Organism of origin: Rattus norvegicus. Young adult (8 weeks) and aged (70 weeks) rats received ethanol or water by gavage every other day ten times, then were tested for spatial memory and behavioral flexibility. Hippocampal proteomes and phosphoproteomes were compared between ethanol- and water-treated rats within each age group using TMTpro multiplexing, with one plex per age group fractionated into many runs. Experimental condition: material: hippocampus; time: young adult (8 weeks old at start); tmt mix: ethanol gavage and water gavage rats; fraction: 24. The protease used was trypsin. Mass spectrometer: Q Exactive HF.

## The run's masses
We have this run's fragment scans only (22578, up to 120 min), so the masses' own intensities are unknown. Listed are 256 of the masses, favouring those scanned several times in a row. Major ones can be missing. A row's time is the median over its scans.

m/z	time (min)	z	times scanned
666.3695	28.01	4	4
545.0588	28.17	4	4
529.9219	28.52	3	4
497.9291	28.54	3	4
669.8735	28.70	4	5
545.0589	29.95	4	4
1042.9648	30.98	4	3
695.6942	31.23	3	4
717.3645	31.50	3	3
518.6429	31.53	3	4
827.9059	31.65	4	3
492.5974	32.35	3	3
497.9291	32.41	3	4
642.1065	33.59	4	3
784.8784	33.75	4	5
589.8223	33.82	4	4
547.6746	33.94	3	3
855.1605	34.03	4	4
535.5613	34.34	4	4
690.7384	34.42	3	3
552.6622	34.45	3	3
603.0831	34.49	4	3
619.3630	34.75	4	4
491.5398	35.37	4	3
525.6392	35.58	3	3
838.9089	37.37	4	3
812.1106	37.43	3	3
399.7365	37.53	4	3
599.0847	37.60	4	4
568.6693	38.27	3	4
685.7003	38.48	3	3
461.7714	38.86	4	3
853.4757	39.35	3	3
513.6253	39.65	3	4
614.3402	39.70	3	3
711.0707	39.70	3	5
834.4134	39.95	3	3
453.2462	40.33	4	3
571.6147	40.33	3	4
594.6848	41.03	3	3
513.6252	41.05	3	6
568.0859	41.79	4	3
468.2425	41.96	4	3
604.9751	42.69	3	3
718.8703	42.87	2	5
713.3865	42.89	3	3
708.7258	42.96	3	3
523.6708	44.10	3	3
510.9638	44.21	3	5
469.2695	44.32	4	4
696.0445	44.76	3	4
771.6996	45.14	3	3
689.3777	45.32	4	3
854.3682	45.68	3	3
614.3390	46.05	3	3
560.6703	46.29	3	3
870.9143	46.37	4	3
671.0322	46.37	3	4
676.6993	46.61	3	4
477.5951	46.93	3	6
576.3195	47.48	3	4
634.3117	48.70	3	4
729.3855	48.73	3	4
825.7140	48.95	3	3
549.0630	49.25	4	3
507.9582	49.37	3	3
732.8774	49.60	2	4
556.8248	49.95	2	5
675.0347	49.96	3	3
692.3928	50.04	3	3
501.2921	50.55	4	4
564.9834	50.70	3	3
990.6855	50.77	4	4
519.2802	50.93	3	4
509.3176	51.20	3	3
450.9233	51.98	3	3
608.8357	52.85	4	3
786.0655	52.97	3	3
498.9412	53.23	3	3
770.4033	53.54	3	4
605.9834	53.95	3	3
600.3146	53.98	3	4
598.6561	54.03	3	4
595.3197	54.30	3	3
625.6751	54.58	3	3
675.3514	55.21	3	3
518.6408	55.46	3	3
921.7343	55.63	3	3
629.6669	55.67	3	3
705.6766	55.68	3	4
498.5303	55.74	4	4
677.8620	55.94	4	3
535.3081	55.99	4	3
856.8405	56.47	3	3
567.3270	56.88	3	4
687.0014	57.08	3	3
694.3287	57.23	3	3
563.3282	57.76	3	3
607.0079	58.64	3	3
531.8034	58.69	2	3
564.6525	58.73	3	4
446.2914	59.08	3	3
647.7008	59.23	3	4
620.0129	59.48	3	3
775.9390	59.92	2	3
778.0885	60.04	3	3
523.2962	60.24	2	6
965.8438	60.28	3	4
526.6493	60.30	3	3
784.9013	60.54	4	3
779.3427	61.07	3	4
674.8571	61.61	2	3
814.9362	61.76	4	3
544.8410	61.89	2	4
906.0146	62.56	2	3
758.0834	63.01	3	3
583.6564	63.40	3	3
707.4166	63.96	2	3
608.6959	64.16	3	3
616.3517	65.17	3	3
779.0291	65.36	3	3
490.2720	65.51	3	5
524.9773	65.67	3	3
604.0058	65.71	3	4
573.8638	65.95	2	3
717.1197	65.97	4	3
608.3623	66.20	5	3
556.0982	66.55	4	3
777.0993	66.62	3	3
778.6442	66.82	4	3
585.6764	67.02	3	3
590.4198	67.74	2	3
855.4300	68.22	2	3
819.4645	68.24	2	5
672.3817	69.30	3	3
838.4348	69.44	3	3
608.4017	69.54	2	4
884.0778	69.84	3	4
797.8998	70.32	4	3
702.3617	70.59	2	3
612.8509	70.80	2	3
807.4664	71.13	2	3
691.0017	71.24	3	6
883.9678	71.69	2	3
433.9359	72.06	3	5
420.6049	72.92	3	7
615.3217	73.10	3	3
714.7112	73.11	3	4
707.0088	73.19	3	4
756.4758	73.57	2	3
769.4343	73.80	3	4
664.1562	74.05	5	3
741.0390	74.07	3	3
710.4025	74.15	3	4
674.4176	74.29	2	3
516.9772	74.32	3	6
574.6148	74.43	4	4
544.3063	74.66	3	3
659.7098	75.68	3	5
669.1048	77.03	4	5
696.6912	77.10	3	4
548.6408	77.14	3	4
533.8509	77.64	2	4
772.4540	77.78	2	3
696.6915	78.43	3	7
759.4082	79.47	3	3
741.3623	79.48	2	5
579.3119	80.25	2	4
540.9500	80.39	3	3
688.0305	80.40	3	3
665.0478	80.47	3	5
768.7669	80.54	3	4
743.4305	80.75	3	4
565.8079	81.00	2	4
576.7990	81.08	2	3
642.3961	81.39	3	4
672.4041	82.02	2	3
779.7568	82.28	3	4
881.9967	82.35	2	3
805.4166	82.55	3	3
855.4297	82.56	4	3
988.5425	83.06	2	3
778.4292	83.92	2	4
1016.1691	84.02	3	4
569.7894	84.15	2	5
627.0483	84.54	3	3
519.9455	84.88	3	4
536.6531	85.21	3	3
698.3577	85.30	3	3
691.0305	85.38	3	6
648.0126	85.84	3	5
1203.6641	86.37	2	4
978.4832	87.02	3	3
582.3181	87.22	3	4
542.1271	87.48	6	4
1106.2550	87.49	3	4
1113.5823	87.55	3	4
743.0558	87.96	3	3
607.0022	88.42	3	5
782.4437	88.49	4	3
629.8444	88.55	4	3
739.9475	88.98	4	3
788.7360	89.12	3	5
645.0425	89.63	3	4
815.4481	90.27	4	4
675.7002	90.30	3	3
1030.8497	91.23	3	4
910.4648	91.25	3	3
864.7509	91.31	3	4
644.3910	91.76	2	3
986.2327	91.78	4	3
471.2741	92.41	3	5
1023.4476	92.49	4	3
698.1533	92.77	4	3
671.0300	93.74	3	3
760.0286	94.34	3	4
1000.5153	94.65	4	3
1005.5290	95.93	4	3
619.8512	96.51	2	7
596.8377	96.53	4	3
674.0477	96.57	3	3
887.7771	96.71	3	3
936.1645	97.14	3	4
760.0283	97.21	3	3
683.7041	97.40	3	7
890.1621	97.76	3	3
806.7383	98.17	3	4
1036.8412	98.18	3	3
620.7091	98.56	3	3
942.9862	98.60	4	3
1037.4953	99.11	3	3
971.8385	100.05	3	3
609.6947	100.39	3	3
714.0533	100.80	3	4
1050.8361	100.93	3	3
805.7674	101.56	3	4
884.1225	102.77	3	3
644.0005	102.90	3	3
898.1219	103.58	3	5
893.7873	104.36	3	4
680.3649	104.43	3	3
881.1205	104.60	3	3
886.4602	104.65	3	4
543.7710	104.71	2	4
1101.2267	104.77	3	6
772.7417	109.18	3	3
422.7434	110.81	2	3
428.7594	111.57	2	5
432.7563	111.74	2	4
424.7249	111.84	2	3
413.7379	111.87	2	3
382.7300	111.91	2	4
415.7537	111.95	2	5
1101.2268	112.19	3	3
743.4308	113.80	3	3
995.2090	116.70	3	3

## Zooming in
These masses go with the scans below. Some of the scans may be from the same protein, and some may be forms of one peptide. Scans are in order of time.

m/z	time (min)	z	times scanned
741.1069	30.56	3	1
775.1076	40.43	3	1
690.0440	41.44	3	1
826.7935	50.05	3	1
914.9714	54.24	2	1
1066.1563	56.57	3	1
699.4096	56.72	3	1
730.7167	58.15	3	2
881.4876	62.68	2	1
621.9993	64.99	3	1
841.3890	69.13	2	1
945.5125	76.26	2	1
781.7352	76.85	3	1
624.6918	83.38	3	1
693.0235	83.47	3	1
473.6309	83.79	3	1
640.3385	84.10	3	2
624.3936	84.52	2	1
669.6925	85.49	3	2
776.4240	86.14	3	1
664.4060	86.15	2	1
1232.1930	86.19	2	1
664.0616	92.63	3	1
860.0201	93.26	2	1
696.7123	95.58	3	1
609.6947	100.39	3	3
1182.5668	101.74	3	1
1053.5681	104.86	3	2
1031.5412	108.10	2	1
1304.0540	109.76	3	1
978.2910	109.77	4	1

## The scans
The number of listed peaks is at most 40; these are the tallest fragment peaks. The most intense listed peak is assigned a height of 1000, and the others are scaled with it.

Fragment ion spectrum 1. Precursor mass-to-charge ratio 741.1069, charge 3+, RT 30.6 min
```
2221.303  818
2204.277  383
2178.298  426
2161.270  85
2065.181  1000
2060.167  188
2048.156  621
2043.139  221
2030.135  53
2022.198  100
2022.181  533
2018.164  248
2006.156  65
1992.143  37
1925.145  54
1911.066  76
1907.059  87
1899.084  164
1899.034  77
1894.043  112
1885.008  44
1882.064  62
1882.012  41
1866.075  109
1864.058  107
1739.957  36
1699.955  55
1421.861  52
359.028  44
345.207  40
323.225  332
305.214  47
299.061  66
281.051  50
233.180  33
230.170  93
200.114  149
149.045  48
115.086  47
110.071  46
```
Peptide call: no reliable match

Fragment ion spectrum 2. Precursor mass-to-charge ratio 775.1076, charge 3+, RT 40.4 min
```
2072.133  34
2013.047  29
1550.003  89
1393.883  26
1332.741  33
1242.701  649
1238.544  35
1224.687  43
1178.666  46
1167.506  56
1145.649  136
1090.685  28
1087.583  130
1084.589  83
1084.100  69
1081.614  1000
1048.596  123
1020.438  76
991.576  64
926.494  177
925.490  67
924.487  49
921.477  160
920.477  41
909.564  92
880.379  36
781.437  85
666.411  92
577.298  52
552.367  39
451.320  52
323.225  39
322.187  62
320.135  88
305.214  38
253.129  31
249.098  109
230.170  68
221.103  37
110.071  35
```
Peptide call: (+304.21)-GK(+304.21)DGDPPGPIDNTK(+304.21)
How sure: high, 99%
Source protein: Ubiquitin carboxyl-terminal hydrolase (Usp33, F1LPJ7)
Fragment assignments: {"y1": 451.320, "y2": 552.367, "y3": 666.411, "y4": 781.437, "y6": 991.576, "y7": 1048.596, "y8": 1145.649, "y9": 1242.701, "b3": 909.564, "b5": 1081.614, "b6": 1178.666, "b8": 1332.741, "y9-H2O": 1224.687, "int. PPGPID": 577.298, "cleaved tag": 305.214}

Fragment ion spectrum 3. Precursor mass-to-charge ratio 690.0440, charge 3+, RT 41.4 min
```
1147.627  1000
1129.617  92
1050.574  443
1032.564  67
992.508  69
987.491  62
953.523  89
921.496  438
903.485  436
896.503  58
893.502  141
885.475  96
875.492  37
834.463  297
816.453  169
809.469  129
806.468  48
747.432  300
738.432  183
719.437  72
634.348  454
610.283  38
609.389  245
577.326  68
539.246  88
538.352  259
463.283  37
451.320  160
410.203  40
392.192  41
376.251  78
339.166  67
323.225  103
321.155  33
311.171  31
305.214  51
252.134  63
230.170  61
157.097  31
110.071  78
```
Peptide call: (+304.21)-ASGGGLSSPPGSAEASK(+304.21)
How sure: high, 99%
Source protein: Bridging integrator 2 (Bin2, Q68FR2)
Fragment assignments: {"y1": 451.320, "y2": 538.352, "y3": 609.389, "y4": 738.432, "y5": 809.469, "y6": 896.503, "y7": 953.523, "y8": 1050.574, "y9": 1147.627, "b1": 376.251, "b2": 463.283, "b4": 577.326, "b5": 634.348, "b6": 747.432, "b7": 834.463, "b8": 921.496, "y8-H2O": 1032.564, "y9-H2O": 1129.617, "b7-H2O": 816.453, "b8-H2O": 903.485, "a6": 719.437, "a7": 806.468, "a8": 893.502, "int. PPG": 252.134, "int. SPPG": 339.166, "int. PPGSA": 410.203, "int. PPGSAE": 539.246, "cleaved tag": 305.214}

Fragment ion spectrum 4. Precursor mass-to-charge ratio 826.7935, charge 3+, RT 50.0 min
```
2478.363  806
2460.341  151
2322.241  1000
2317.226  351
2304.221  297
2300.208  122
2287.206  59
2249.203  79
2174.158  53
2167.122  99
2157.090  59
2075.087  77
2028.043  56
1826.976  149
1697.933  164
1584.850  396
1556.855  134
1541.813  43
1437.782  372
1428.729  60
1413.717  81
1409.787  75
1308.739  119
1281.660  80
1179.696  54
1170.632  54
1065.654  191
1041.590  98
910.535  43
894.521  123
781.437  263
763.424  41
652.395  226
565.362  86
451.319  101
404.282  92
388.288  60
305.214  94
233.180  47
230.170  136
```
Peptide call: (+304.21)-VNK(+304.21)DNEEFIESNK(+304.21)
How sure: high, 99%
Source protein: a variant or close relative of Ceruloplasmin (Cp, P13635)
Fragment assignments: {"y1": 451.319, "y2": 565.362, "y3": 652.395, "y4": 781.437, "y5": 894.521, "y6": 1041.590, "y7": 1170.632, "y9": 1413.717, "y12": 2075.087, "b1": 404.282, "b4": 1065.654, "b5": 1179.696, "b6": 1308.739, "b7": 1437.782, "b8": 1584.850, "b9": 1697.933, "b10": 1826.976, "b12": 2028.043, "y4-H2O": 763.424, "y8-H2O": 1281.660, "a7": 1409.787, "a8": 1556.855, "parent": 2478.363, "cleaved tag": 305.214}

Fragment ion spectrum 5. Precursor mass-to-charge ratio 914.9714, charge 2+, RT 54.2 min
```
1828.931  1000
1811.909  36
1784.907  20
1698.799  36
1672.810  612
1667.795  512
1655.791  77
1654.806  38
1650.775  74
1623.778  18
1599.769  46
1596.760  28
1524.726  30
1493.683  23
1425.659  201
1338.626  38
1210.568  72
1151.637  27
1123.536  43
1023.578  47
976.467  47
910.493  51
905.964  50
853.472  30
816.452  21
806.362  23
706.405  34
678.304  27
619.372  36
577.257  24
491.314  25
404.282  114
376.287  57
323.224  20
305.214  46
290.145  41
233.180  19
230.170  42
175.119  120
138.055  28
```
Peptide call: (+304.21)-VSQSFGLQTASEDR
How sure: high, 99%
Source protein: Vacuolar protein sorting 13 homolog D (Vps13d, A0A8I6GHP9)
Fragment assignments: {"y1": 175.119, "y2": 290.145, "y5": 577.257, "y6": 678.304, "y7": 806.362, "y9": 976.467, "y10": 1123.536, "y11": 1210.568, "y12": 1338.626, "y13": 1425.659, "b1": 404.282, "b2": 491.314, "b3": 619.372, "b4": 706.405, "b5": 853.472, "b6": 910.493, "b7": 1023.578, "b8": 1151.637, "a1": 376.287, "parent-H2O++": 905.964, "parent": 1828.931, "cleaved tag": 305.214}

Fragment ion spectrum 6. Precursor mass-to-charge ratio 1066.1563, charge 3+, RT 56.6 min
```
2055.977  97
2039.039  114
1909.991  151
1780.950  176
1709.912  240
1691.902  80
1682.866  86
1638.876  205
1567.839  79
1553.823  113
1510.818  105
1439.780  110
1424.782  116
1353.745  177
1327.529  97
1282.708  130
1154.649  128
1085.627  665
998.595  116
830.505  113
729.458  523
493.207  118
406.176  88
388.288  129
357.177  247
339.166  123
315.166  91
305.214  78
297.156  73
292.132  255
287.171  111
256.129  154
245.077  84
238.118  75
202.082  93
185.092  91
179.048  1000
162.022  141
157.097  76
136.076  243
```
Peptide call: SPATPQAK(+304.21)PEGAAGAAAEEEEDEYSGGLC(+57.02)
How sure: high, 99%
Source protein: Gamma-soluble NSF attachment protein (Napg, A6IXL2)
Fragment assignments: {"y1": 179.048, "y2": 292.132, "y4": 406.176, "y5": 493.207, "b2": 185.092, "b3": 256.129, "b4": 357.177, "b8": 1085.627, "b12": 1439.780, "b13": 1510.818, "b14": 1567.839, "b15": 1638.876, "b16": 1709.912, "b17": 1780.950, "b18": 1909.991, "b19": 2039.039, "b3-H2O": 238.118, "b4-H2O": 339.166, "b16-H2O": 1691.902, "a2": 157.097, "int. SGG": 202.082, "int. ED": 245.077, "int. PQA": 297.156, "int. SGGL": 315.166, "int. PQAK(+304.21)": 729.458, "imm Y": 136.076, "cleaved tag": 305.214}

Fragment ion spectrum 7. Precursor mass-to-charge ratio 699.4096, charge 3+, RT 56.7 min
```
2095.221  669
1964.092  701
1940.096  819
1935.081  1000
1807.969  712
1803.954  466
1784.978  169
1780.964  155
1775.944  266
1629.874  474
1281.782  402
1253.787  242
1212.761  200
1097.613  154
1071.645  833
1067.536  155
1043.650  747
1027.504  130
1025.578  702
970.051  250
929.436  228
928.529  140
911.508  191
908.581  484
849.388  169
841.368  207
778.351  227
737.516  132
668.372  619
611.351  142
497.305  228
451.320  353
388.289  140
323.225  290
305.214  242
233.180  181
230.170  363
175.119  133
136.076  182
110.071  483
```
Peptide call: (+304.21)-K(+304.21)GNYPLFGC(+57.02)K(+304.21)
How sure: high, 99%
Source protein: mRNA cap guanine-N(7) methyltransferase (Rnmt, Q5U2U7)
Fragment assignments: {"y1": 451.320, "y2": 611.351, "y3": 668.372, "y5": 928.529, "y6": 1025.578, "b1": 737.516, "b3": 908.581, "b4": 1071.645, "b6": 1281.782, "a4": 1043.650, "a6": 1253.787, "imm Y": 136.076, "cleaved tag": 305.214}

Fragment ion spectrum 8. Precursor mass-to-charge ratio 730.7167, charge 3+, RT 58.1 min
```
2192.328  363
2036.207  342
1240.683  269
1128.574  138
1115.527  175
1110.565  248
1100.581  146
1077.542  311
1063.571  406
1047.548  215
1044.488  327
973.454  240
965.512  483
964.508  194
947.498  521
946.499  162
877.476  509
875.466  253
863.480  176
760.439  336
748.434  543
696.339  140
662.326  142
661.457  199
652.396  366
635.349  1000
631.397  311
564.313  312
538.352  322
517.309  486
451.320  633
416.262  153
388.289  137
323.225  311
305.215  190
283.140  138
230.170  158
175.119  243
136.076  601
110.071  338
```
Peptide call: (+304.21)-MQALESYPANENSK(+304.21)
How sure: high, 99%
Source protein: mRNA cap guanine-N(7) methyltransferase (Rnmt, Q5U2U7)
Fragment assignments: {"y1": 451.320, "y2": 538.352, "y3": 652.396, "y7": 1063.571, "b2": 564.313, "b3": 635.349, "b4": 748.434, "b5": 877.476, "b6": 964.508, "b6-H2O": 946.499, "int. PAN": 283.140, "imm Y": 136.076, "cleaved tag": 305.215}

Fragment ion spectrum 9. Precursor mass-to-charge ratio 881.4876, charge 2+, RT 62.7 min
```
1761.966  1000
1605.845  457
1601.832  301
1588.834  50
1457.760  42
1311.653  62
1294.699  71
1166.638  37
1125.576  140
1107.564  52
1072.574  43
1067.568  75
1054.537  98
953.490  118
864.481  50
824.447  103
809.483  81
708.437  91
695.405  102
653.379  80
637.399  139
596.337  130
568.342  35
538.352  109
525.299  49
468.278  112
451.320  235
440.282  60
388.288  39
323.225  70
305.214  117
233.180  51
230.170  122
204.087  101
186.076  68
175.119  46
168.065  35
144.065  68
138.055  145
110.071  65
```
Peptide call: (+304.21)-YGAVEETAWK(+304.21)
How sure: high, 99%
Source protein: bMERB domain-containing protein 1 (Bmerb1, Q5FVJ5)
Fragment assignments: {"y1": 451.320, "y2": 637.399, "y3": 708.437, "y4": 809.483, "y6": 1067.568, "y7": 1166.638, "y9": 1294.699, "b1": 468.278, "b2": 525.299, "b3": 596.337, "b4": 695.405, "b5": 824.447, "b6": 953.490, "b7": 1054.537, "b8": 1125.576, "b9": 1311.653, "b8-H2O": 1107.564, "a1": 440.282, "a3": 568.342, "parent": 1761.966, "cleaved tag": 305.214}

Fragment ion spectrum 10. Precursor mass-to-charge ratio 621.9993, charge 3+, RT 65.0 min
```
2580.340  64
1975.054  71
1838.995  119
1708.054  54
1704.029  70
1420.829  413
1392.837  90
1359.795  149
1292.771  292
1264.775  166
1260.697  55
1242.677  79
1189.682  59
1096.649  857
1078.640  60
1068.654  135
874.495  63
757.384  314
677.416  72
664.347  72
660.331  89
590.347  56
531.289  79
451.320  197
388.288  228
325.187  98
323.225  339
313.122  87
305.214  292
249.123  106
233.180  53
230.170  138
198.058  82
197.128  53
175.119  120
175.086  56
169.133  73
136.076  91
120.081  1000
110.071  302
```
Peptide call: (+304.21)-TEEK(+304.21)PVQMM(+15.99)F
How sure: fairly high, 95%
Source protein: Serpin B6 (Serpinb6a, A0ABK0LM84)
Fragment assignments: {"y2": 313.122, "b3": 664.347, "b4": 1096.649, "b6": 1292.771, "b7": 1420.829, "y2-CH4SO": 249.123, "b4-H2O": 1078.640, "a4": 1068.654, "a6": 1264.775, "a7": 1392.837, "int. PV-CO": 169.133, "int. PV": 197.128, "int. PVQ": 325.187, "imm F": 120.081, "cleaved tag": 305.214}

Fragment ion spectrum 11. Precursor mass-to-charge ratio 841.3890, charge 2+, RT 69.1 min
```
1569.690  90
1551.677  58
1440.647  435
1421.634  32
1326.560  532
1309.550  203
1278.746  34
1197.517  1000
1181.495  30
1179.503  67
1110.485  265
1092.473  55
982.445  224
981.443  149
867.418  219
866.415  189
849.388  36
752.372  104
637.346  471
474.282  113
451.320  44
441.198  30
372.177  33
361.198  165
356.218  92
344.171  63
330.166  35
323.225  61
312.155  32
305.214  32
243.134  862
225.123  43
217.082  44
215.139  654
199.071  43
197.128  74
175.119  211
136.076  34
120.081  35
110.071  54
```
Peptide call: IELESEDNDYLWR
How sure: high, 99%
Source protein: Isoform 3 of Electrogenic sodium bicarbonate cotransporter 1 (Slc4a4, Q9JI66-3) (or a close relative)
Fragment assignments: {"y1": 175.119, "y2": 361.198, "y3": 474.282, "y4": 637.346, "y5": 752.372, "y6": 866.415, "y7": 981.443, "y8": 1110.485, "y9": 1197.517, "y10": 1326.560, "b2": 243.134, "b3": 356.218, "y2-NH3": 344.171, "y6-NH3": 849.388, "y8-H2O": 1092.473, "y9-H2O": 1179.503, "y11-H2O": 1421.634, "b2-H2O": 225.123, "a2": 215.139, "int. ES-H2O": 199.071, "int. ES": 217.082, "int. LES-H2O": 312.155, "int. LES": 330.166, "int. ELE": 372.177, "imm Y": 136.076}

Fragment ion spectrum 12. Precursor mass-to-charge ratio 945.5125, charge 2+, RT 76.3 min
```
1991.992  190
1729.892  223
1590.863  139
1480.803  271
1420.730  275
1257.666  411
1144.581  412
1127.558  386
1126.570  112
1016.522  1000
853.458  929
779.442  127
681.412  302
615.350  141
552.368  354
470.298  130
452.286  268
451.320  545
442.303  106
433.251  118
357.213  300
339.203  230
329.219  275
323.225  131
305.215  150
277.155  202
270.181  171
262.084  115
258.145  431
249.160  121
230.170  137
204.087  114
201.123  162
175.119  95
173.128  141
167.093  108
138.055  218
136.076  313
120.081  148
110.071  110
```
Peptide call: SLGVLYLQYGDETK(+304.21)
How sure: high, 99%
Source protein: Enhancer trap locus 4 (Etl4, A0A8I6GEH8)
Fragment assignments: {"y1": 451.320, "y2": 552.368, "y3": 681.412, "y5": 853.458, "y6": 1016.522, "y7": 1144.581, "y8": 1257.666, "y9": 1420.730, "b2": 201.123, "b3": 258.145, "b4": 357.213, "b5": 470.298, "y7-H2O": 1126.570, "y7-NH3": 1127.558, "b4-H2O": 339.203, "b5-H2O": 452.286, "b6-H2O": 615.350, "a2": 173.128, "a4": 329.219, "a5": 442.303, "int. LY-CO": 249.160, "int. LGV": 270.181, "int. LY": 277.155, "imm Y": 136.076, "cleaved tag": 305.215}

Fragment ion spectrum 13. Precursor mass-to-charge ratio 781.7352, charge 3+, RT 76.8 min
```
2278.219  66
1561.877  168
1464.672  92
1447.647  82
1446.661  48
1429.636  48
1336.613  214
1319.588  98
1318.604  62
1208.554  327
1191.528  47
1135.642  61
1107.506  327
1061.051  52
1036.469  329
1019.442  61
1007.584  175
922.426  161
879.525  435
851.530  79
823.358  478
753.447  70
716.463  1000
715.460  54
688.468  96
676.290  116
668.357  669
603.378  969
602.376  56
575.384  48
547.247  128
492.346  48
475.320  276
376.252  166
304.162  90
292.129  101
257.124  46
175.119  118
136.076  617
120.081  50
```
Peptide call: (+304.21)-AVQLYQQTANVFENEER
How sure: high, 99%
Source protein: Gamma-soluble NSF attachment protein (Napg, A6IXL2)
Fragment assignments: {"y1": 175.119, "y2": 304.162, "y4": 547.247, "y5": 676.290, "y6": 823.358, "y7": 922.426, "y8": 1036.469, "y9": 1107.506, "y10": 1208.554, "y11": 1336.613, "y12": 1464.672, "b1": 376.252, "b2": 475.320, "b3": 603.378, "b4": 716.463, "b5": 879.525, "b6": 1007.584, "b7": 1135.642, "y8-NH3": 1019.442, "y10-NH3": 1191.528, "y11-H2O": 1318.604, "y11-NH3": 1319.588, "y12-H2O": 1446.661, "y12-NH3": 1447.647, "a3": 575.384, "a4": 688.468, "a5": 851.530, "int. QQ": 257.124, "int. YQ": 292.129, "imm F": 120.081, "imm Y": 136.076}

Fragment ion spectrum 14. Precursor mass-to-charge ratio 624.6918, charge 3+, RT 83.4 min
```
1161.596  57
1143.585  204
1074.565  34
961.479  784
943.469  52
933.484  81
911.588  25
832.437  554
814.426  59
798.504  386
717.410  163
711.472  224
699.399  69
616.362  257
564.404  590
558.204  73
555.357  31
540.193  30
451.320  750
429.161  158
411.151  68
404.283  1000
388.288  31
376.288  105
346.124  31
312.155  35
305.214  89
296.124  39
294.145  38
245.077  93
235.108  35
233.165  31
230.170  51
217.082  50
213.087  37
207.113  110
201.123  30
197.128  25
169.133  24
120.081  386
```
Peptide call: (+304.21)-VPDTDEISFLK(+304.21)
How sure: high, 99%
Source protein: Ras GTPase-activating protein 1 (Rasa1, P50904)
Fragment assignments: {"y1": 451.320, "y2": 564.404, "y3": 711.472, "y4": 798.504, "y5": 911.588, "b1": 404.283, "b3": 616.362, "b4": 717.410, "b5": 832.437, "b6": 961.479, "b7": 1074.565, "b8": 1161.596, "b4-H2O": 699.399, "b5-H2O": 814.426, "b6-H2O": 943.469, "b8-H2O": 1143.585, "a1": 376.288, "a6": 933.484, "int. IS": 201.123, "int. SF-CO": 207.113, "int. PD": 213.087, "int. DT": 217.082, "int. SF": 235.108, "int. DE": 245.077, "int. TDE": 346.124, "int. PDTD": 429.161, "int. PDTDE": 558.204, "imm F": 120.081, "cleaved tag": 305.214}

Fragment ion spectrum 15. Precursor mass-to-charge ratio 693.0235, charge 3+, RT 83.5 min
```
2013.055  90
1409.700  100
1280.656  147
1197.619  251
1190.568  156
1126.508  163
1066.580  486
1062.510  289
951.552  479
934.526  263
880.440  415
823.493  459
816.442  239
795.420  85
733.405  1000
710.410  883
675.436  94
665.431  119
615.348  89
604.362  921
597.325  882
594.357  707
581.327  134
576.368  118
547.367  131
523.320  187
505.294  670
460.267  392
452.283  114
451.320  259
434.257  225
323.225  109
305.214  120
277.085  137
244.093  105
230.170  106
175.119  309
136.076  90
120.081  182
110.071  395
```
Peptide call: (+304.21)-EAVEM(+15.99)MDQIIHWVR
How sure: high, 99%
Source protein: N-acylglucosamine 2-epimerase (Renbp, P51607)
Fragment assignments: {"y1": 175.119, "y3": 460.267, "y4": 597.325, "y5": 710.410, "y6": 823.493, "y7": 951.552, "y8": 1066.580, "y9": 1197.619, "b1": 434.257, "b2": 505.294, "b3": 604.362, "b4": 733.405, "b5": 880.440, "b7": 1126.508, "y7-NH3": 934.526, "y10-CH4SO": 1280.656, "y11-CH4SO": 1409.700, "b5-CH4SO": 816.442, "b7-CH4SO": 1062.510, "b8-CH4SO": 1190.568, "a3": 576.368, "int. DQ": 244.093, "int. EM(+15.99)": 277.085, "imm H": 110.071, "cleaved tag": 305.214}

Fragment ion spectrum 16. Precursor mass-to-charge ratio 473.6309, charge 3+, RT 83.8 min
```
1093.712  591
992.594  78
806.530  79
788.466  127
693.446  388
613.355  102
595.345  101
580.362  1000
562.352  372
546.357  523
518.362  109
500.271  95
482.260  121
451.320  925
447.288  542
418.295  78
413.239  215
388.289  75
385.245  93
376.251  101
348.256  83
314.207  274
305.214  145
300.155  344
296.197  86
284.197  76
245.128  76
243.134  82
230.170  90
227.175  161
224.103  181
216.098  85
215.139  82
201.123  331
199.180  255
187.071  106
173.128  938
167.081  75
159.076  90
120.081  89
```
Peptide call: SILIGEILEK(+304.21)
How sure: high, 99%
Source protein: mRNA cap guanine-N(7) methyltransferase (Rnmt, Q5U2U7)
Fragment assignments: {"y1": 451.320, "y2": 580.362, "y3": 693.446, "y4": 806.530, "y6": 992.594, "b2": 201.123, "b3": 314.207, "b6": 613.355, "y2-H2O": 562.352, "b3-H2O": 296.197, "b6-H2O": 595.345, "a2": 173.128, "int. GE-CO": 159.076, "int. GE": 187.071, "int. IL-CO": 199.180, "int. EI-CO": 215.139, "int. IL": 227.175, "int. EI": 243.134, "int. LIG": 284.197, "int. IGE": 300.155, "int. LIGE": 413.239, "cleaved tag": 305.214}

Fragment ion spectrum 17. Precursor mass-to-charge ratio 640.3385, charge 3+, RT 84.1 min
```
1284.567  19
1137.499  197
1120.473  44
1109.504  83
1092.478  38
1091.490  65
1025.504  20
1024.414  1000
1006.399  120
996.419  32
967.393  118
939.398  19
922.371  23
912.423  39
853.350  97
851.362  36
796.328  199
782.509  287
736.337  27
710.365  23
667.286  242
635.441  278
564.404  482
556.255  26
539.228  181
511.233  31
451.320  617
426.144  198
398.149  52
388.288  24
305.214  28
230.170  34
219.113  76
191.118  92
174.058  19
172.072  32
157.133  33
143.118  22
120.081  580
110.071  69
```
Peptide call: (+42.01)-MDHLQEGNGIFALK(+304.21)
How sure: high, 99%
Source protein: Serpin B6 (Serpinb6a, A0ABK0LM84)
Fragment assignments: {"y1": 451.320, "y2": 564.404, "y3": 635.441, "y4": 782.509, "b1": 174.058, "b3": 426.144, "b4": 539.228, "b5": 667.286, "b6": 796.328, "b7": 853.350, "b8": 967.393, "b9": 1024.414, "b10": 1137.499, "b11": 1284.567, "b9-H2O": 1006.399, "b10-NH3": 1120.473, "a3": 398.149, "a4": 511.233, "a8": 939.398, "a9": 996.419, "a10": 1109.504, "int. GN": 172.072, "int. FA-CO": 191.118, "int. FA": 219.113, "imm H": 110.071, "imm F": 120.081, "cleaved tag": 305.214}

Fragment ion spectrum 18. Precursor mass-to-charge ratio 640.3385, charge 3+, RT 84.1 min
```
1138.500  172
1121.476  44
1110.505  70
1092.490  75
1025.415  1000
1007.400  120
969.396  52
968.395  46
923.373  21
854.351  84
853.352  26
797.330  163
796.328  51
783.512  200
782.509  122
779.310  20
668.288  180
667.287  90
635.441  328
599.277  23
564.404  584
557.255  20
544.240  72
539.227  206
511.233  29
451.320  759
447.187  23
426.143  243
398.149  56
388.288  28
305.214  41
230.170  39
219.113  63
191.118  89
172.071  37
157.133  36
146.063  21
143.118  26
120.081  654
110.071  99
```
Same precursor as scan 17 and at about the same time. The peaks in common include that scan's b4, b5, b6, b7, y1, y2, y3 and y4.
Peptide call: (+42.01)-MDHLQEGNGIFALK(+304.21)
How sure: high, 99%
Source protein: Serpin B6 (Serpinb6a, A0ABK0LM84)
Fragment assignments: {"y1": 451.320, "y2": 564.404, "y3": 635.441, "y4": 782.509, "b3": 426.143, "b4": 539.227, "b5": 667.287, "b6": 796.328, "b7": 853.352, "b6-NH3": 779.310, "a1": 146.063, "a3": 398.149, "a4": 511.233, "int. GN": 172.071, "int. FA-CO": 191.118, "int. FA": 219.113, "imm H": 110.071, "imm F": 120.081, "cleaved tag": 305.214}

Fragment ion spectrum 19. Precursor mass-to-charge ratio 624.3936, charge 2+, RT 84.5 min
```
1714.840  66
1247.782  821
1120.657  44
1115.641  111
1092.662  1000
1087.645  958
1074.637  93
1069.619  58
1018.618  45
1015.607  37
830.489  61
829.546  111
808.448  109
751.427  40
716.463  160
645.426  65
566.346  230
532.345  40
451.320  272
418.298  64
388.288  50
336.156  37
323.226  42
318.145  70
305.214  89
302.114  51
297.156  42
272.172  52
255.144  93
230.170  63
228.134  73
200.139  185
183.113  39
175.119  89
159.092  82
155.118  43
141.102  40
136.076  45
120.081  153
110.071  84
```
Peptide call: (+304.21)-LNLALFPR
How sure: high, 99%
Source protein: Leucine-rich repeat transmembrane neuronal protein 3 (Lrrtm3, D3ZAL8)
Fragment assignments: {"y1": 175.119, "y2": 272.172, "y7": 830.489, "b1": 418.298, "b2": 532.345, "b3": 645.426, "b4": 716.463, "b5": 829.546, "y2-NH3": 255.144, "parent": 1247.782, "imm F": 120.081, "cleaved tag": 305.214}

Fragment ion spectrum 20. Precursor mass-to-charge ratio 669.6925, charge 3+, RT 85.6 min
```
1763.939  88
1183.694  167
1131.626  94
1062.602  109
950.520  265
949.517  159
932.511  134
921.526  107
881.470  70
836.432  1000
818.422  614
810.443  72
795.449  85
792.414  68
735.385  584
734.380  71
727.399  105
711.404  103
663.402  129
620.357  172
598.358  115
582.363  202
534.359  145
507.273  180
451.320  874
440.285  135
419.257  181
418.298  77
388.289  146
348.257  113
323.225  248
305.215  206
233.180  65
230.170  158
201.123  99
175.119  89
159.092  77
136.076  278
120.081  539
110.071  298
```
Peptide call: (+304.21)-SDLDTLLSM(+15.99)EMK(+304.21)
How sure: fairly high, 85%
Not ruled out: (+304.21)-SDLDTLLSMEM(+15.99)K(+304.21), very low, 15%
Source protein: Engulfment and cell motility 2 (Elmo2, A0A8I6G6K9)
Fragment assignments for the first candidate: {"y1": 451.320, "y2": 582.363, "y3": 711.404, "b2": 507.273, "b3": 620.357, "b4": 735.385, "b5": 836.432, "b6": 949.517, "b7": 1062.602, "y5-CH4SO": 881.470, "b5-H2O": 818.422, "b8-H2O": 1131.626, "a6": 921.526, "int. LS": 201.123, "cleaved tag": 305.215}

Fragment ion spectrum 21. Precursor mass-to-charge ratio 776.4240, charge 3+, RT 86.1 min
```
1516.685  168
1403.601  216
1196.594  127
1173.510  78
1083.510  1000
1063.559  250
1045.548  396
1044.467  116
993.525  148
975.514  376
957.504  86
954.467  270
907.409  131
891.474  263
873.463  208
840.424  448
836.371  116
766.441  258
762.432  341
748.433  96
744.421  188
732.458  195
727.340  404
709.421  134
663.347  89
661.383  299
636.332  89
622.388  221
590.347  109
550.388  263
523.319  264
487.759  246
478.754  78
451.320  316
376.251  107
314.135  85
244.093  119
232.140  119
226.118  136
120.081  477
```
Peptide call: (+304.21)-DFC(+57.02)LNEIGEAVPQVK(+304.21)
How sure: high, 99%
Source protein: G protein-coupled receptor kinase 3 (Grk3, P26819)
Fragment assignments: {"y1": 451.320, "y2": 550.388, "y11++": 744.421, "b3": 727.340, "b4": 840.424, "b5": 954.467, "b6": 1083.510, "b7": 1196.594, "imm F": 120.081}

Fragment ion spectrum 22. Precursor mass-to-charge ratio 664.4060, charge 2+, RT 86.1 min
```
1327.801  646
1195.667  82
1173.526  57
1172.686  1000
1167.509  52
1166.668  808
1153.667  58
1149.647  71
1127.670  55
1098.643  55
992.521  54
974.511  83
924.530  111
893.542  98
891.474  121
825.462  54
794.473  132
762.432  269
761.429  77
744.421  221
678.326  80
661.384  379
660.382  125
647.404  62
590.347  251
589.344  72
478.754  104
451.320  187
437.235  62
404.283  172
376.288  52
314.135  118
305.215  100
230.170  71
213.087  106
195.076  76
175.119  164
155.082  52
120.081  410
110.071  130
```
Peptide call: (+304.21)-VVSGFVFLR
How sure: high, 99%
Source protein: Ras GTPase-activating protein 1 (Rasa1, P50904)
Fragment assignments: {"y1": 175.119, "y7": 825.462, "y8": 924.530, "b1": 404.283, "b4": 647.404, "b5": 794.473, "b6": 893.542, "a1": 376.288, "parent": 1327.801, "imm F": 120.081, "cleaved tag": 305.215}

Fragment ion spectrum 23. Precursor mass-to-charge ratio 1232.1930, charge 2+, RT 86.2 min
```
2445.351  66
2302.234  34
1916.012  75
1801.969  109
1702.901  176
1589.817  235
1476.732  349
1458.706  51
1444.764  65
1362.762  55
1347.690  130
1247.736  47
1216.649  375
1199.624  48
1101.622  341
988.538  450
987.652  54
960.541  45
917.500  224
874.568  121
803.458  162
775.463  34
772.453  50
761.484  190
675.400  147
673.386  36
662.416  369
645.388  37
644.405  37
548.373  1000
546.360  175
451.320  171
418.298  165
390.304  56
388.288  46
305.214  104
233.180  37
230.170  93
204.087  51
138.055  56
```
Peptide call: (+304.21)-LQEQNAIDMEIIVNPK(+304.21)
How sure: high, 99%
Source protein: UTP--glucose-1-phosphate uridylyltransferase (Ugp2, A0A9K3Y8H8)
Fragment assignments: {"y1": 451.320, "y2": 548.373, "y3": 662.416, "y4": 761.484, "y5": 874.568, "y6": 987.652, "y8": 1247.736, "y9": 1362.762, "b1": 418.298, "b2": 546.360, "b3": 675.400, "b4": 803.458, "b5": 917.500, "b6": 988.538, "b7": 1101.622, "b8": 1216.649, "b9": 1347.690, "b10": 1476.732, "b11": 1589.817, "b12": 1702.901, "b13": 1801.969, "b14": 1916.012, "y3-H2O": 644.405, "y3-NH3": 645.388, "b8-NH3": 1199.624, "a1": 390.304, "a4": 775.463, "a6": 960.541, "cleaved tag": 305.214}

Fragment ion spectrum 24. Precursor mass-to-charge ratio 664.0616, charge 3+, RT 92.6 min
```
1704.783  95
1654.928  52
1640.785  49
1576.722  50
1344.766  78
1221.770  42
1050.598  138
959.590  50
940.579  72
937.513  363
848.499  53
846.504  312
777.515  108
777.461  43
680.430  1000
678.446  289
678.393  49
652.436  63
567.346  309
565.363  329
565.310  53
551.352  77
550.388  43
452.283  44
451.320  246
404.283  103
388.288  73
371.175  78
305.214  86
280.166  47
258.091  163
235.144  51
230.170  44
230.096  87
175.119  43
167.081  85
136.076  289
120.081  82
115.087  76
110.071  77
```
Peptide call: (+304.21)-VYIPC(+57.02)IYVLNK(+304.21)
How sure: high, 99%
Source protein: Developmentally-regulated GTP-binding protein 1 (Drg1, Q5I0F0)
Fragment assignments: {"y1": 451.320, "y2": 565.363, "y3": 678.446, "y4": 777.515, "y5": 940.579, "b1": 404.283, "b2": 567.346, "b3": 680.430, "b5": 937.513, "b6": 1050.598, "a3": 652.436, "int. PC(+57.02)-CO": 230.096, "int. PC(+57.02)": 258.091, "int. IPC(+57.02)": 371.175, "imm Y": 136.076, "cleaved tag": 305.214}

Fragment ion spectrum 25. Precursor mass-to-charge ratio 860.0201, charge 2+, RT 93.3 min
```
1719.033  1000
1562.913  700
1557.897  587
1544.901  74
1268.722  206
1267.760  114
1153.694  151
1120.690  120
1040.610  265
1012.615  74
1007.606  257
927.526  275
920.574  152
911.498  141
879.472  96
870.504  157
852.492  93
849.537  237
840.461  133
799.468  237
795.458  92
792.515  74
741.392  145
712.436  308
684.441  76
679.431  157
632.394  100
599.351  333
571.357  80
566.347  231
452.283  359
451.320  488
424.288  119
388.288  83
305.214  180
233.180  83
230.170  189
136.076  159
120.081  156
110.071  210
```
Peptide call: (+304.21)-FFLSAGLIDK(+304.21)
How sure: high, 99%
Source protein: Transmembrane protein 43 (Tmem43, Q5XIP9)
Fragment assignments: {"y1": 451.320, "y2": 566.347, "y3": 679.431, "y4": 792.515, "y5": 849.537, "y6": 920.574, "y7": 1007.606, "y8": 1120.690, "y9": 1267.760, "b1": 452.283, "b2": 599.351, "b3": 712.436, "b4": 799.468, "b5": 870.504, "b6": 927.526, "b7": 1040.610, "b8": 1153.694, "b9": 1268.722, "b5-H2O": 852.492, "a1": 424.288, "a2": 571.357, "a3": 684.441, "a7": 1012.615, "parent": 1719.033, "imm F": 120.081, "cleaved tag": 305.214}

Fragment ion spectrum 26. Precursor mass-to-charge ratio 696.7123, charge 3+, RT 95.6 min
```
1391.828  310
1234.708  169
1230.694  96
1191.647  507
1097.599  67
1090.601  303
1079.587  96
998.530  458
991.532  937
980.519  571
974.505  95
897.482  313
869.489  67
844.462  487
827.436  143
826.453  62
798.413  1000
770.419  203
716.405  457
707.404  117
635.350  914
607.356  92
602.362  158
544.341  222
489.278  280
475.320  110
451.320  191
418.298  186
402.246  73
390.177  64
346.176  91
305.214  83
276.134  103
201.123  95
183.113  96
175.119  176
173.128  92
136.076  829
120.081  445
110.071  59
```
Peptide call: (+304.21)-IGC(+57.02)YVTVFQNISNLR
How sure: high, 99%
Source protein: Bridging integrator 2 (Bin2, Q68FR2)
Fragment assignments: {"y1": 175.119, "y3": 402.246, "y4": 489.278, "y5": 602.362, "y6": 716.405, "y7": 844.462, "y8": 991.532, "y9": 1090.601, "y10": 1191.647, "b1": 418.298, "b2": 475.320, "b3": 635.350, "b4": 798.413, "b5": 897.482, "b6": 998.530, "b7": 1097.599, "y7-H2O": 826.453, "y7-NH3": 827.436, "y8-NH3": 974.505, "b6-H2O": 980.519, "b7-H2O": 1079.587, "a3": 607.356, "a4": 770.419, "a5": 869.489, "int. VT-CO": 173.128, "int. VT-H2O": 183.113, "int. VT": 201.123, "int. FQ": 276.134, "int. FQN": 390.177, "imm F": 120.081, "imm Y": 136.076, "cleaved tag": 305.214}

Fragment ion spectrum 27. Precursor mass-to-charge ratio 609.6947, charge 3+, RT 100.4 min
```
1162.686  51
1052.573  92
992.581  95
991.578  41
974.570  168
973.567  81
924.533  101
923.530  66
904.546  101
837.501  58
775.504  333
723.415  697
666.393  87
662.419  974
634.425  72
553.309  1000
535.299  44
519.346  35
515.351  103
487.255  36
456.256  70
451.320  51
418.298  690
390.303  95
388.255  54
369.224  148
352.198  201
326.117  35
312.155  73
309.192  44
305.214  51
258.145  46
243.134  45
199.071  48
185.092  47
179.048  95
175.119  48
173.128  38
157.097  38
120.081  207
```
Peptide call: (+304.21)-IPFLESLGLPSPPR
How sure: high, 99%
Source protein: Isoform 3 of Electrogenic sodium bicarbonate cotransporter 1 (Slc4a4, Q9JI66-3) (or a close relative)
Fragment assignments: {"y1": 175.119, "y3": 369.224, "y4": 456.256, "y5": 553.309, "y6": 666.393, "y7": 723.415, "y9": 923.530, "y10": 1052.573, "b1": 418.298, "b2": 515.351, "b3": 662.419, "b4": 775.504, "b5": 904.546, "b6": 991.578, "y3-NH3": 352.198, "y5-H2O": 535.299, "b6-H2O": 973.567, "a1": 390.303, "a3": 634.425, "int. PS-CO": 157.097, "int. PS": 185.092, "int. LE": 243.134, "int. SLG": 258.145, "int. PFLE": 487.255, "imm F": 120.081, "cleaved tag": 305.214}

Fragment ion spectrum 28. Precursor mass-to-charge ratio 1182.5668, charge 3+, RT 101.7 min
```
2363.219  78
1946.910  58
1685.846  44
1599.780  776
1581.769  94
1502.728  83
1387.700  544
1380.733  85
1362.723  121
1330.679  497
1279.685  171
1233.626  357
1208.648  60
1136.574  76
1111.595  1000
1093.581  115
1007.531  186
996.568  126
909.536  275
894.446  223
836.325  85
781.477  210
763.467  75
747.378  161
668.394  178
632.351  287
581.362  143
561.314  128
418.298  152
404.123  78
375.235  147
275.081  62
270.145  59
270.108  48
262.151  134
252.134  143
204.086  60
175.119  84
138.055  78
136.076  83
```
Peptide call: (+304.21)-LYSLQSDPATYC(+57.02)NEPDGPPELFDAWLSR
How sure: high, 99%
Source protein: BSD domain containing 1 (Bsdc1, A0A8I6AS17)
Fragment assignments: {"y1": 175.119, "y2": 262.151, "y3": 375.235, "y4": 561.314, "y5": 632.351, "y6": 747.378, "y7": 894.446, "y8": 1007.531, "y9": 1136.574, "y10": 1233.626, "y11": 1330.679, "y12": 1387.700, "y13": 1502.728, "y14": 1599.780, "b1": 418.298, "b2": 581.362, "b3": 668.394, "b4": 781.477, "b5": 909.536, "b6": 996.568, "b7": 1111.595, "b8": 1208.648, "b9": 1279.685, "b10": 1380.733, "b14": 1946.910, "y14-H2O": 1581.769, "b4-H2O": 763.467, "b7-H2O": 1093.581, "b10-H2O": 1362.723, "int. GPP": 252.134, "int. PDG": 270.108, "int. PAT": 270.145, "int. C(+57.02)N": 275.081, "int. C(+57.02)NE": 404.123, "imm Y": 136.076}

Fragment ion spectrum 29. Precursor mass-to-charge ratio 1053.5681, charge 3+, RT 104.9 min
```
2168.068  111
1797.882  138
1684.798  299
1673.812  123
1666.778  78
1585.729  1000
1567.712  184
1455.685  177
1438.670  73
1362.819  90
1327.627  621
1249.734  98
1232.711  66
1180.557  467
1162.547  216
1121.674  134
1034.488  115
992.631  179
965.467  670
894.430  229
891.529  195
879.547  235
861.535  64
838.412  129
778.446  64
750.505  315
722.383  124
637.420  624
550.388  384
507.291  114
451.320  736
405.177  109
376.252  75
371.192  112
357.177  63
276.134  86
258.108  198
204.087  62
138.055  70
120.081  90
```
Peptide call: (+304.21)-AMSQDGASQFQEVILQELELSVK(+304.21)
How sure: high, 99%
Source protein: UTP--glucose-1-phosphate uridylyltransferase (Ugp2, A0A9K3Y8H8)
Fragment assignments: {"y1": 451.320, "y2": 550.388, "y3": 637.420, "y4": 750.505, "y5": 879.547, "y6": 992.631, "y7": 1121.674, "y8": 1249.734, "y9": 1362.819, "b1": 376.252, "b2": 507.291, "b4": 722.383, "b6": 894.430, "b7": 965.467, "b9": 1180.557, "b10": 1327.627, "b11": 1455.685, "y5-H2O": 861.535, "y8-NH3": 1232.711, "b8-H2O": 1034.488, "b9-H2O": 1162.547, "b11-NH3": 1438.670, "b12-NH3": 1567.712, "b13-NH3": 1666.778, "int. QE": 258.108, "int. QF": 276.134, "int. QEV": 357.177, "int. LQE": 371.192, "int. FQE": 405.177, "imm F": 120.081}

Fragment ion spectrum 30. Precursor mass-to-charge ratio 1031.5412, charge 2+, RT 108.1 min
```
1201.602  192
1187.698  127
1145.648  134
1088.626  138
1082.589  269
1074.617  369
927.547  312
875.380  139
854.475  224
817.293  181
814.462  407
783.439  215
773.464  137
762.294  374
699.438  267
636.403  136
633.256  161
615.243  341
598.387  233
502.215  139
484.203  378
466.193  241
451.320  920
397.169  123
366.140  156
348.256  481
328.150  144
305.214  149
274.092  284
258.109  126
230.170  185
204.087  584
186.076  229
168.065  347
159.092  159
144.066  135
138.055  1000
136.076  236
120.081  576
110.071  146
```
Peptide call: (+42.01)-AVDSSMELLFLDTFK(+304.21)
How sure: high, 99%
Source protein: Vir like m6A methyltransferase associated (Virma, D3ZKC9)
Fragment assignments: {"y1": 451.320, "y2": 598.387, "y3": 699.438, "y4": 814.462, "y5": 927.547, "y6": 1074.617, "y7": 1187.698, "b3": 328.150, "b5": 502.215, "b6": 633.256, "b7": 762.294, "b8": 875.380, "b4-H2O": 397.169, "b5-H2O": 484.203, "b6-H2O": 615.243, "imm F": 120.081, "cleaved tag": 305.214}

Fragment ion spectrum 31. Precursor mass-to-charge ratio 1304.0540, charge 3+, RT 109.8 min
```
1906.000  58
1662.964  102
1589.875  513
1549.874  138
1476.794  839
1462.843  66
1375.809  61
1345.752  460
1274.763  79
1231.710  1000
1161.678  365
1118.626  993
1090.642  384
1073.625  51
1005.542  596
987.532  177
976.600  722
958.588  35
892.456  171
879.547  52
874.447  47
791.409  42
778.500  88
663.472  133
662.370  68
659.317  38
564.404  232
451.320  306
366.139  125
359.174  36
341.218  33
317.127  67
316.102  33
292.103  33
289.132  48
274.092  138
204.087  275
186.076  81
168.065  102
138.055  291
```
Peptide call: (+304.21)-LEDETLLINMIC(+57.02)GVVSGVISSTIANPTDVLK(+304.21)
How sure: high, 99%
Source protein: Solute carrier family 25 member 14 (Slc25a14, A0A8I6A296)
Fragment assignments: {"y1": 451.320, "y2": 564.404, "y3": 663.472, "y4": 778.500, "y5": 879.547, "y6": 976.600, "y7": 1090.642, "y8": 1161.678, "y9": 1274.763, "y10": 1375.809, "y11": 1462.843, "y12": 1549.874, "y13": 1662.964, "b3": 662.370, "b4": 791.409, "b5": 892.456, "b6": 1005.542, "b7": 1118.626, "b8": 1231.710, "b9": 1345.752, "b10": 1476.794, "b11": 1589.875, "b14": 1906.000, "y6-H2O": 958.588, "y7-NH3": 1073.625, "b5-H2O": 874.447, "b6-H2O": 987.532, "int. C(+57.02)GV": 317.127, "int. LIN": 341.218, "int. INM": 359.174}

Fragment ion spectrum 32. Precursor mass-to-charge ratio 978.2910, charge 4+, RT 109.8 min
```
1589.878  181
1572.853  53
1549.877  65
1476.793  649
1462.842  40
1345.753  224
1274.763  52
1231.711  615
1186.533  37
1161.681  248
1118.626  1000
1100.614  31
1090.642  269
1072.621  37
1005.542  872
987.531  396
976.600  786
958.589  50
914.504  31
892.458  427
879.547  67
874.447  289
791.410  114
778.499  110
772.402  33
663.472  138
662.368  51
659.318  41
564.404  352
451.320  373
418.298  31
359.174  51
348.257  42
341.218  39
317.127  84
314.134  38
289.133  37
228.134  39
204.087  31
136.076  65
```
The same neutral mass as scan 31, in a different charge state and at about the same time. Shared peaks include scan 31's y4, y5, y6, y7, y8, y9, y11 and y12.
Peptide call: (+304.21)-LEDETLLINMIC(+57.02)GVVSGVISSTIANPTDVLK(+304.21)
How sure: high, 99%
Source protein: Solute carrier family 25 member 14 (Slc25a14, A0A8I6A296)
Fragment assignments: {"y1": 451.320, "y2": 564.404, "y3": 663.472, "y4": 778.499, "y5": 879.547, "y6": 976.600, "y7": 1090.642, "y8": 1161.681, "y9": 1274.763, "y11": 1462.842, "y12": 1549.877, "b1": 418.298, "b3": 662.368, "b4": 791.410, "b5": 892.458, "b6": 1005.542, "b7": 1118.626, "b8": 1231.711, "b9": 1345.753, "b10": 1476.793, "b11": 1589.878, "y6-H2O": 958.589, "b5-H2O": 874.447, "b6-H2O": 987.531, "b7-H2O": 1100.614, "b11-NH3": 1572.853, "int. IN": 228.134, "int. PTD": 314.134, "int. C(+57.02)GV": 317.127, "int. LIN": 341.218, "int. INM": 359.174}

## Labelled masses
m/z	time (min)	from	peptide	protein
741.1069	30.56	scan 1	no label	-
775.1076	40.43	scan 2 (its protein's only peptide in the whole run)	(+304.21)-GK(+304.21)DGDPPGPIDNTK(+304.21)	Usp33 (rests on one peptide)
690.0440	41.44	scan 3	(+304.21)-ASGGGLSSPPGSAEASK(+304.21)	Bin2
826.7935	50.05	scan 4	(+304.21)-VNK(+304.21)DNEEFIESNK(+304.21)	a variant or close relative of Cp
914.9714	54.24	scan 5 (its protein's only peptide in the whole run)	(+304.21)-VSQSFGLQTASEDR	Vps13d (rests on one peptide)
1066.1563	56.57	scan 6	SPATPQAK(+304.21)PEGAAGAAAEEEEDEYSGGLC(+57.02)	Napg
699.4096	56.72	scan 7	(+304.21)-K(+304.21)GNYPLFGC(+57.02)K(+304.21)	Rnmt
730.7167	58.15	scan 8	(+304.21)-MQALESYPANENSK(+304.21)	Rnmt
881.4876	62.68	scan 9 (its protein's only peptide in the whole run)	(+304.21)-YGAVEETAWK(+304.21)	Bmerb1 (rests on one peptide)
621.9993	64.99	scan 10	(+304.21)-TEEK(+304.21)PVQMM(+15.99)F	Serpinb6a
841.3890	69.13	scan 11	IELESEDNDYLWR	Slc4a4 (or a close relative)
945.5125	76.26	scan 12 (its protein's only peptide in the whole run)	SLGVLYLQYGDETK(+304.21)	Etl4 (rests on one peptide)
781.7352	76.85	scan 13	(+304.21)-AVQLYQQTANVFENEER	Napg
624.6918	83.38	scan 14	(+304.21)-VPDTDEISFLK(+304.21)	Rasa1
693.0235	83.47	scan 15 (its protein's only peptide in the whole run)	(+304.21)-EAVEM(+15.99)MDQIIHWVR	Renbp (rests on one peptide)
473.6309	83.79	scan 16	SILIGEILEK(+304.21)	Rnmt
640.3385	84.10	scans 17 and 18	(+42.01)-MDHLQEGNGIFALK(+304.21)	Serpinb6a
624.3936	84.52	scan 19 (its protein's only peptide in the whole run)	(+304.21)-LNLALFPR	Lrrtm3 (rests on one peptide)
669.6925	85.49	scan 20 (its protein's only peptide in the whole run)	(+304.21)-SDLDTLLSM(+15.99)EMK(+304.21) (site uncertain)	Elmo2 (rests on one peptide)
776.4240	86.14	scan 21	(+304.21)-DFC(+57.02)LNEIGEAVPQVK(+304.21)	Grk3
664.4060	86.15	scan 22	(+304.21)-VVSGFVFLR	Rasa1
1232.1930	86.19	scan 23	(+304.21)-LQEQNAIDMEIIVNPK(+304.21)	Ugp2
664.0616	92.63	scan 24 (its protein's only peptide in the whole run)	(+304.21)-VYIPC(+57.02)IYVLNK(+304.21)	Drg1 (rests on one peptide)
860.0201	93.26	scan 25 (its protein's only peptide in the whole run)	(+304.21)-FFLSAGLIDK(+304.21)	Tmem43 (rests on one peptide)
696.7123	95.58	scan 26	(+304.21)-IGC(+57.02)YVTVFQNISNLR	Bin2
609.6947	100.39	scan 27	(+304.21)-IPFLESLGLPSPPR	Slc4a4 (or a close relative)
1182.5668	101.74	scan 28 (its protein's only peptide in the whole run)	(+304.21)-LYSLQSDPATYC(+57.02)NEPDGPPELFDAWLSR	Bsdc1 (rests on one peptide)
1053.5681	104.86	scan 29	(+304.21)-AMSQDGASQFQEVILQELELSVK(+304.21)	Ugp2
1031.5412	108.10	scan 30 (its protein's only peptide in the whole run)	(+42.01)-AVDSSMELLFLDTFK(+304.21)	Virma (rests on one peptide)
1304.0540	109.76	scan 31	(+304.21)-LEDETLLINMIC(+57.02)GVVSGVISSTIANPTDVLK(+304.21)	Slc25a14
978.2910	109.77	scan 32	(+304.21)-LEDETLLINMIC(+57.02)GVVSGVISSTIANPTDVLK(+304.21)	Slc25a14

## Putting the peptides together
- Scans 3 and 26: 2 peptides of Bridging integrator 2 (Bin2, Q68FR2). These scans cover residues 203-217 and 438-454 of its 507 residues.
- Scans 6 and 13: 2 peptides of Gamma-soluble NSF attachment protein (Napg, A6IXL2). These scans cover residues 133-149 and 284-312 of its 312 residues.
- Scans 7, 8 and 16: 3 peptides of mRNA cap guanine-N(7) methyltransferase (Rnmt, Q5U2U7). These scans cover residues 166-175, 333-342 and 400-413 of its 461 residues.
- Scans 10, 17 and 18: 2 peptides of Serpin B6 (Serpinb6a, A0ABK0LM84). These scans cover residues 65-78 and 258-267 of its 443 residues.
- Scans 11 and 27: 2 peptides of Isoform 3 of Electrogenic sodium bicarbonate cotransporter 1 (Slc4a4, Q9JI66-3). These scans cover residues 1050-1063 and 1074-1086 of its 1094 residues. Each could also come from a close relative.
- Scans 14 and 22: 2 peptides of Ras GTPase-activating protein 1 (Rasa1, P50904). These scans cover residues 284-294 and 886-894 of its 1038 residues.
- Scans 23 and 29: 2 peptides of UTP--glucose-1-phosphate uridylyltransferase (Ugp2, A0A9K3Y8H8). These scans cover residues 11-33 and 342-357 of its 508 residues.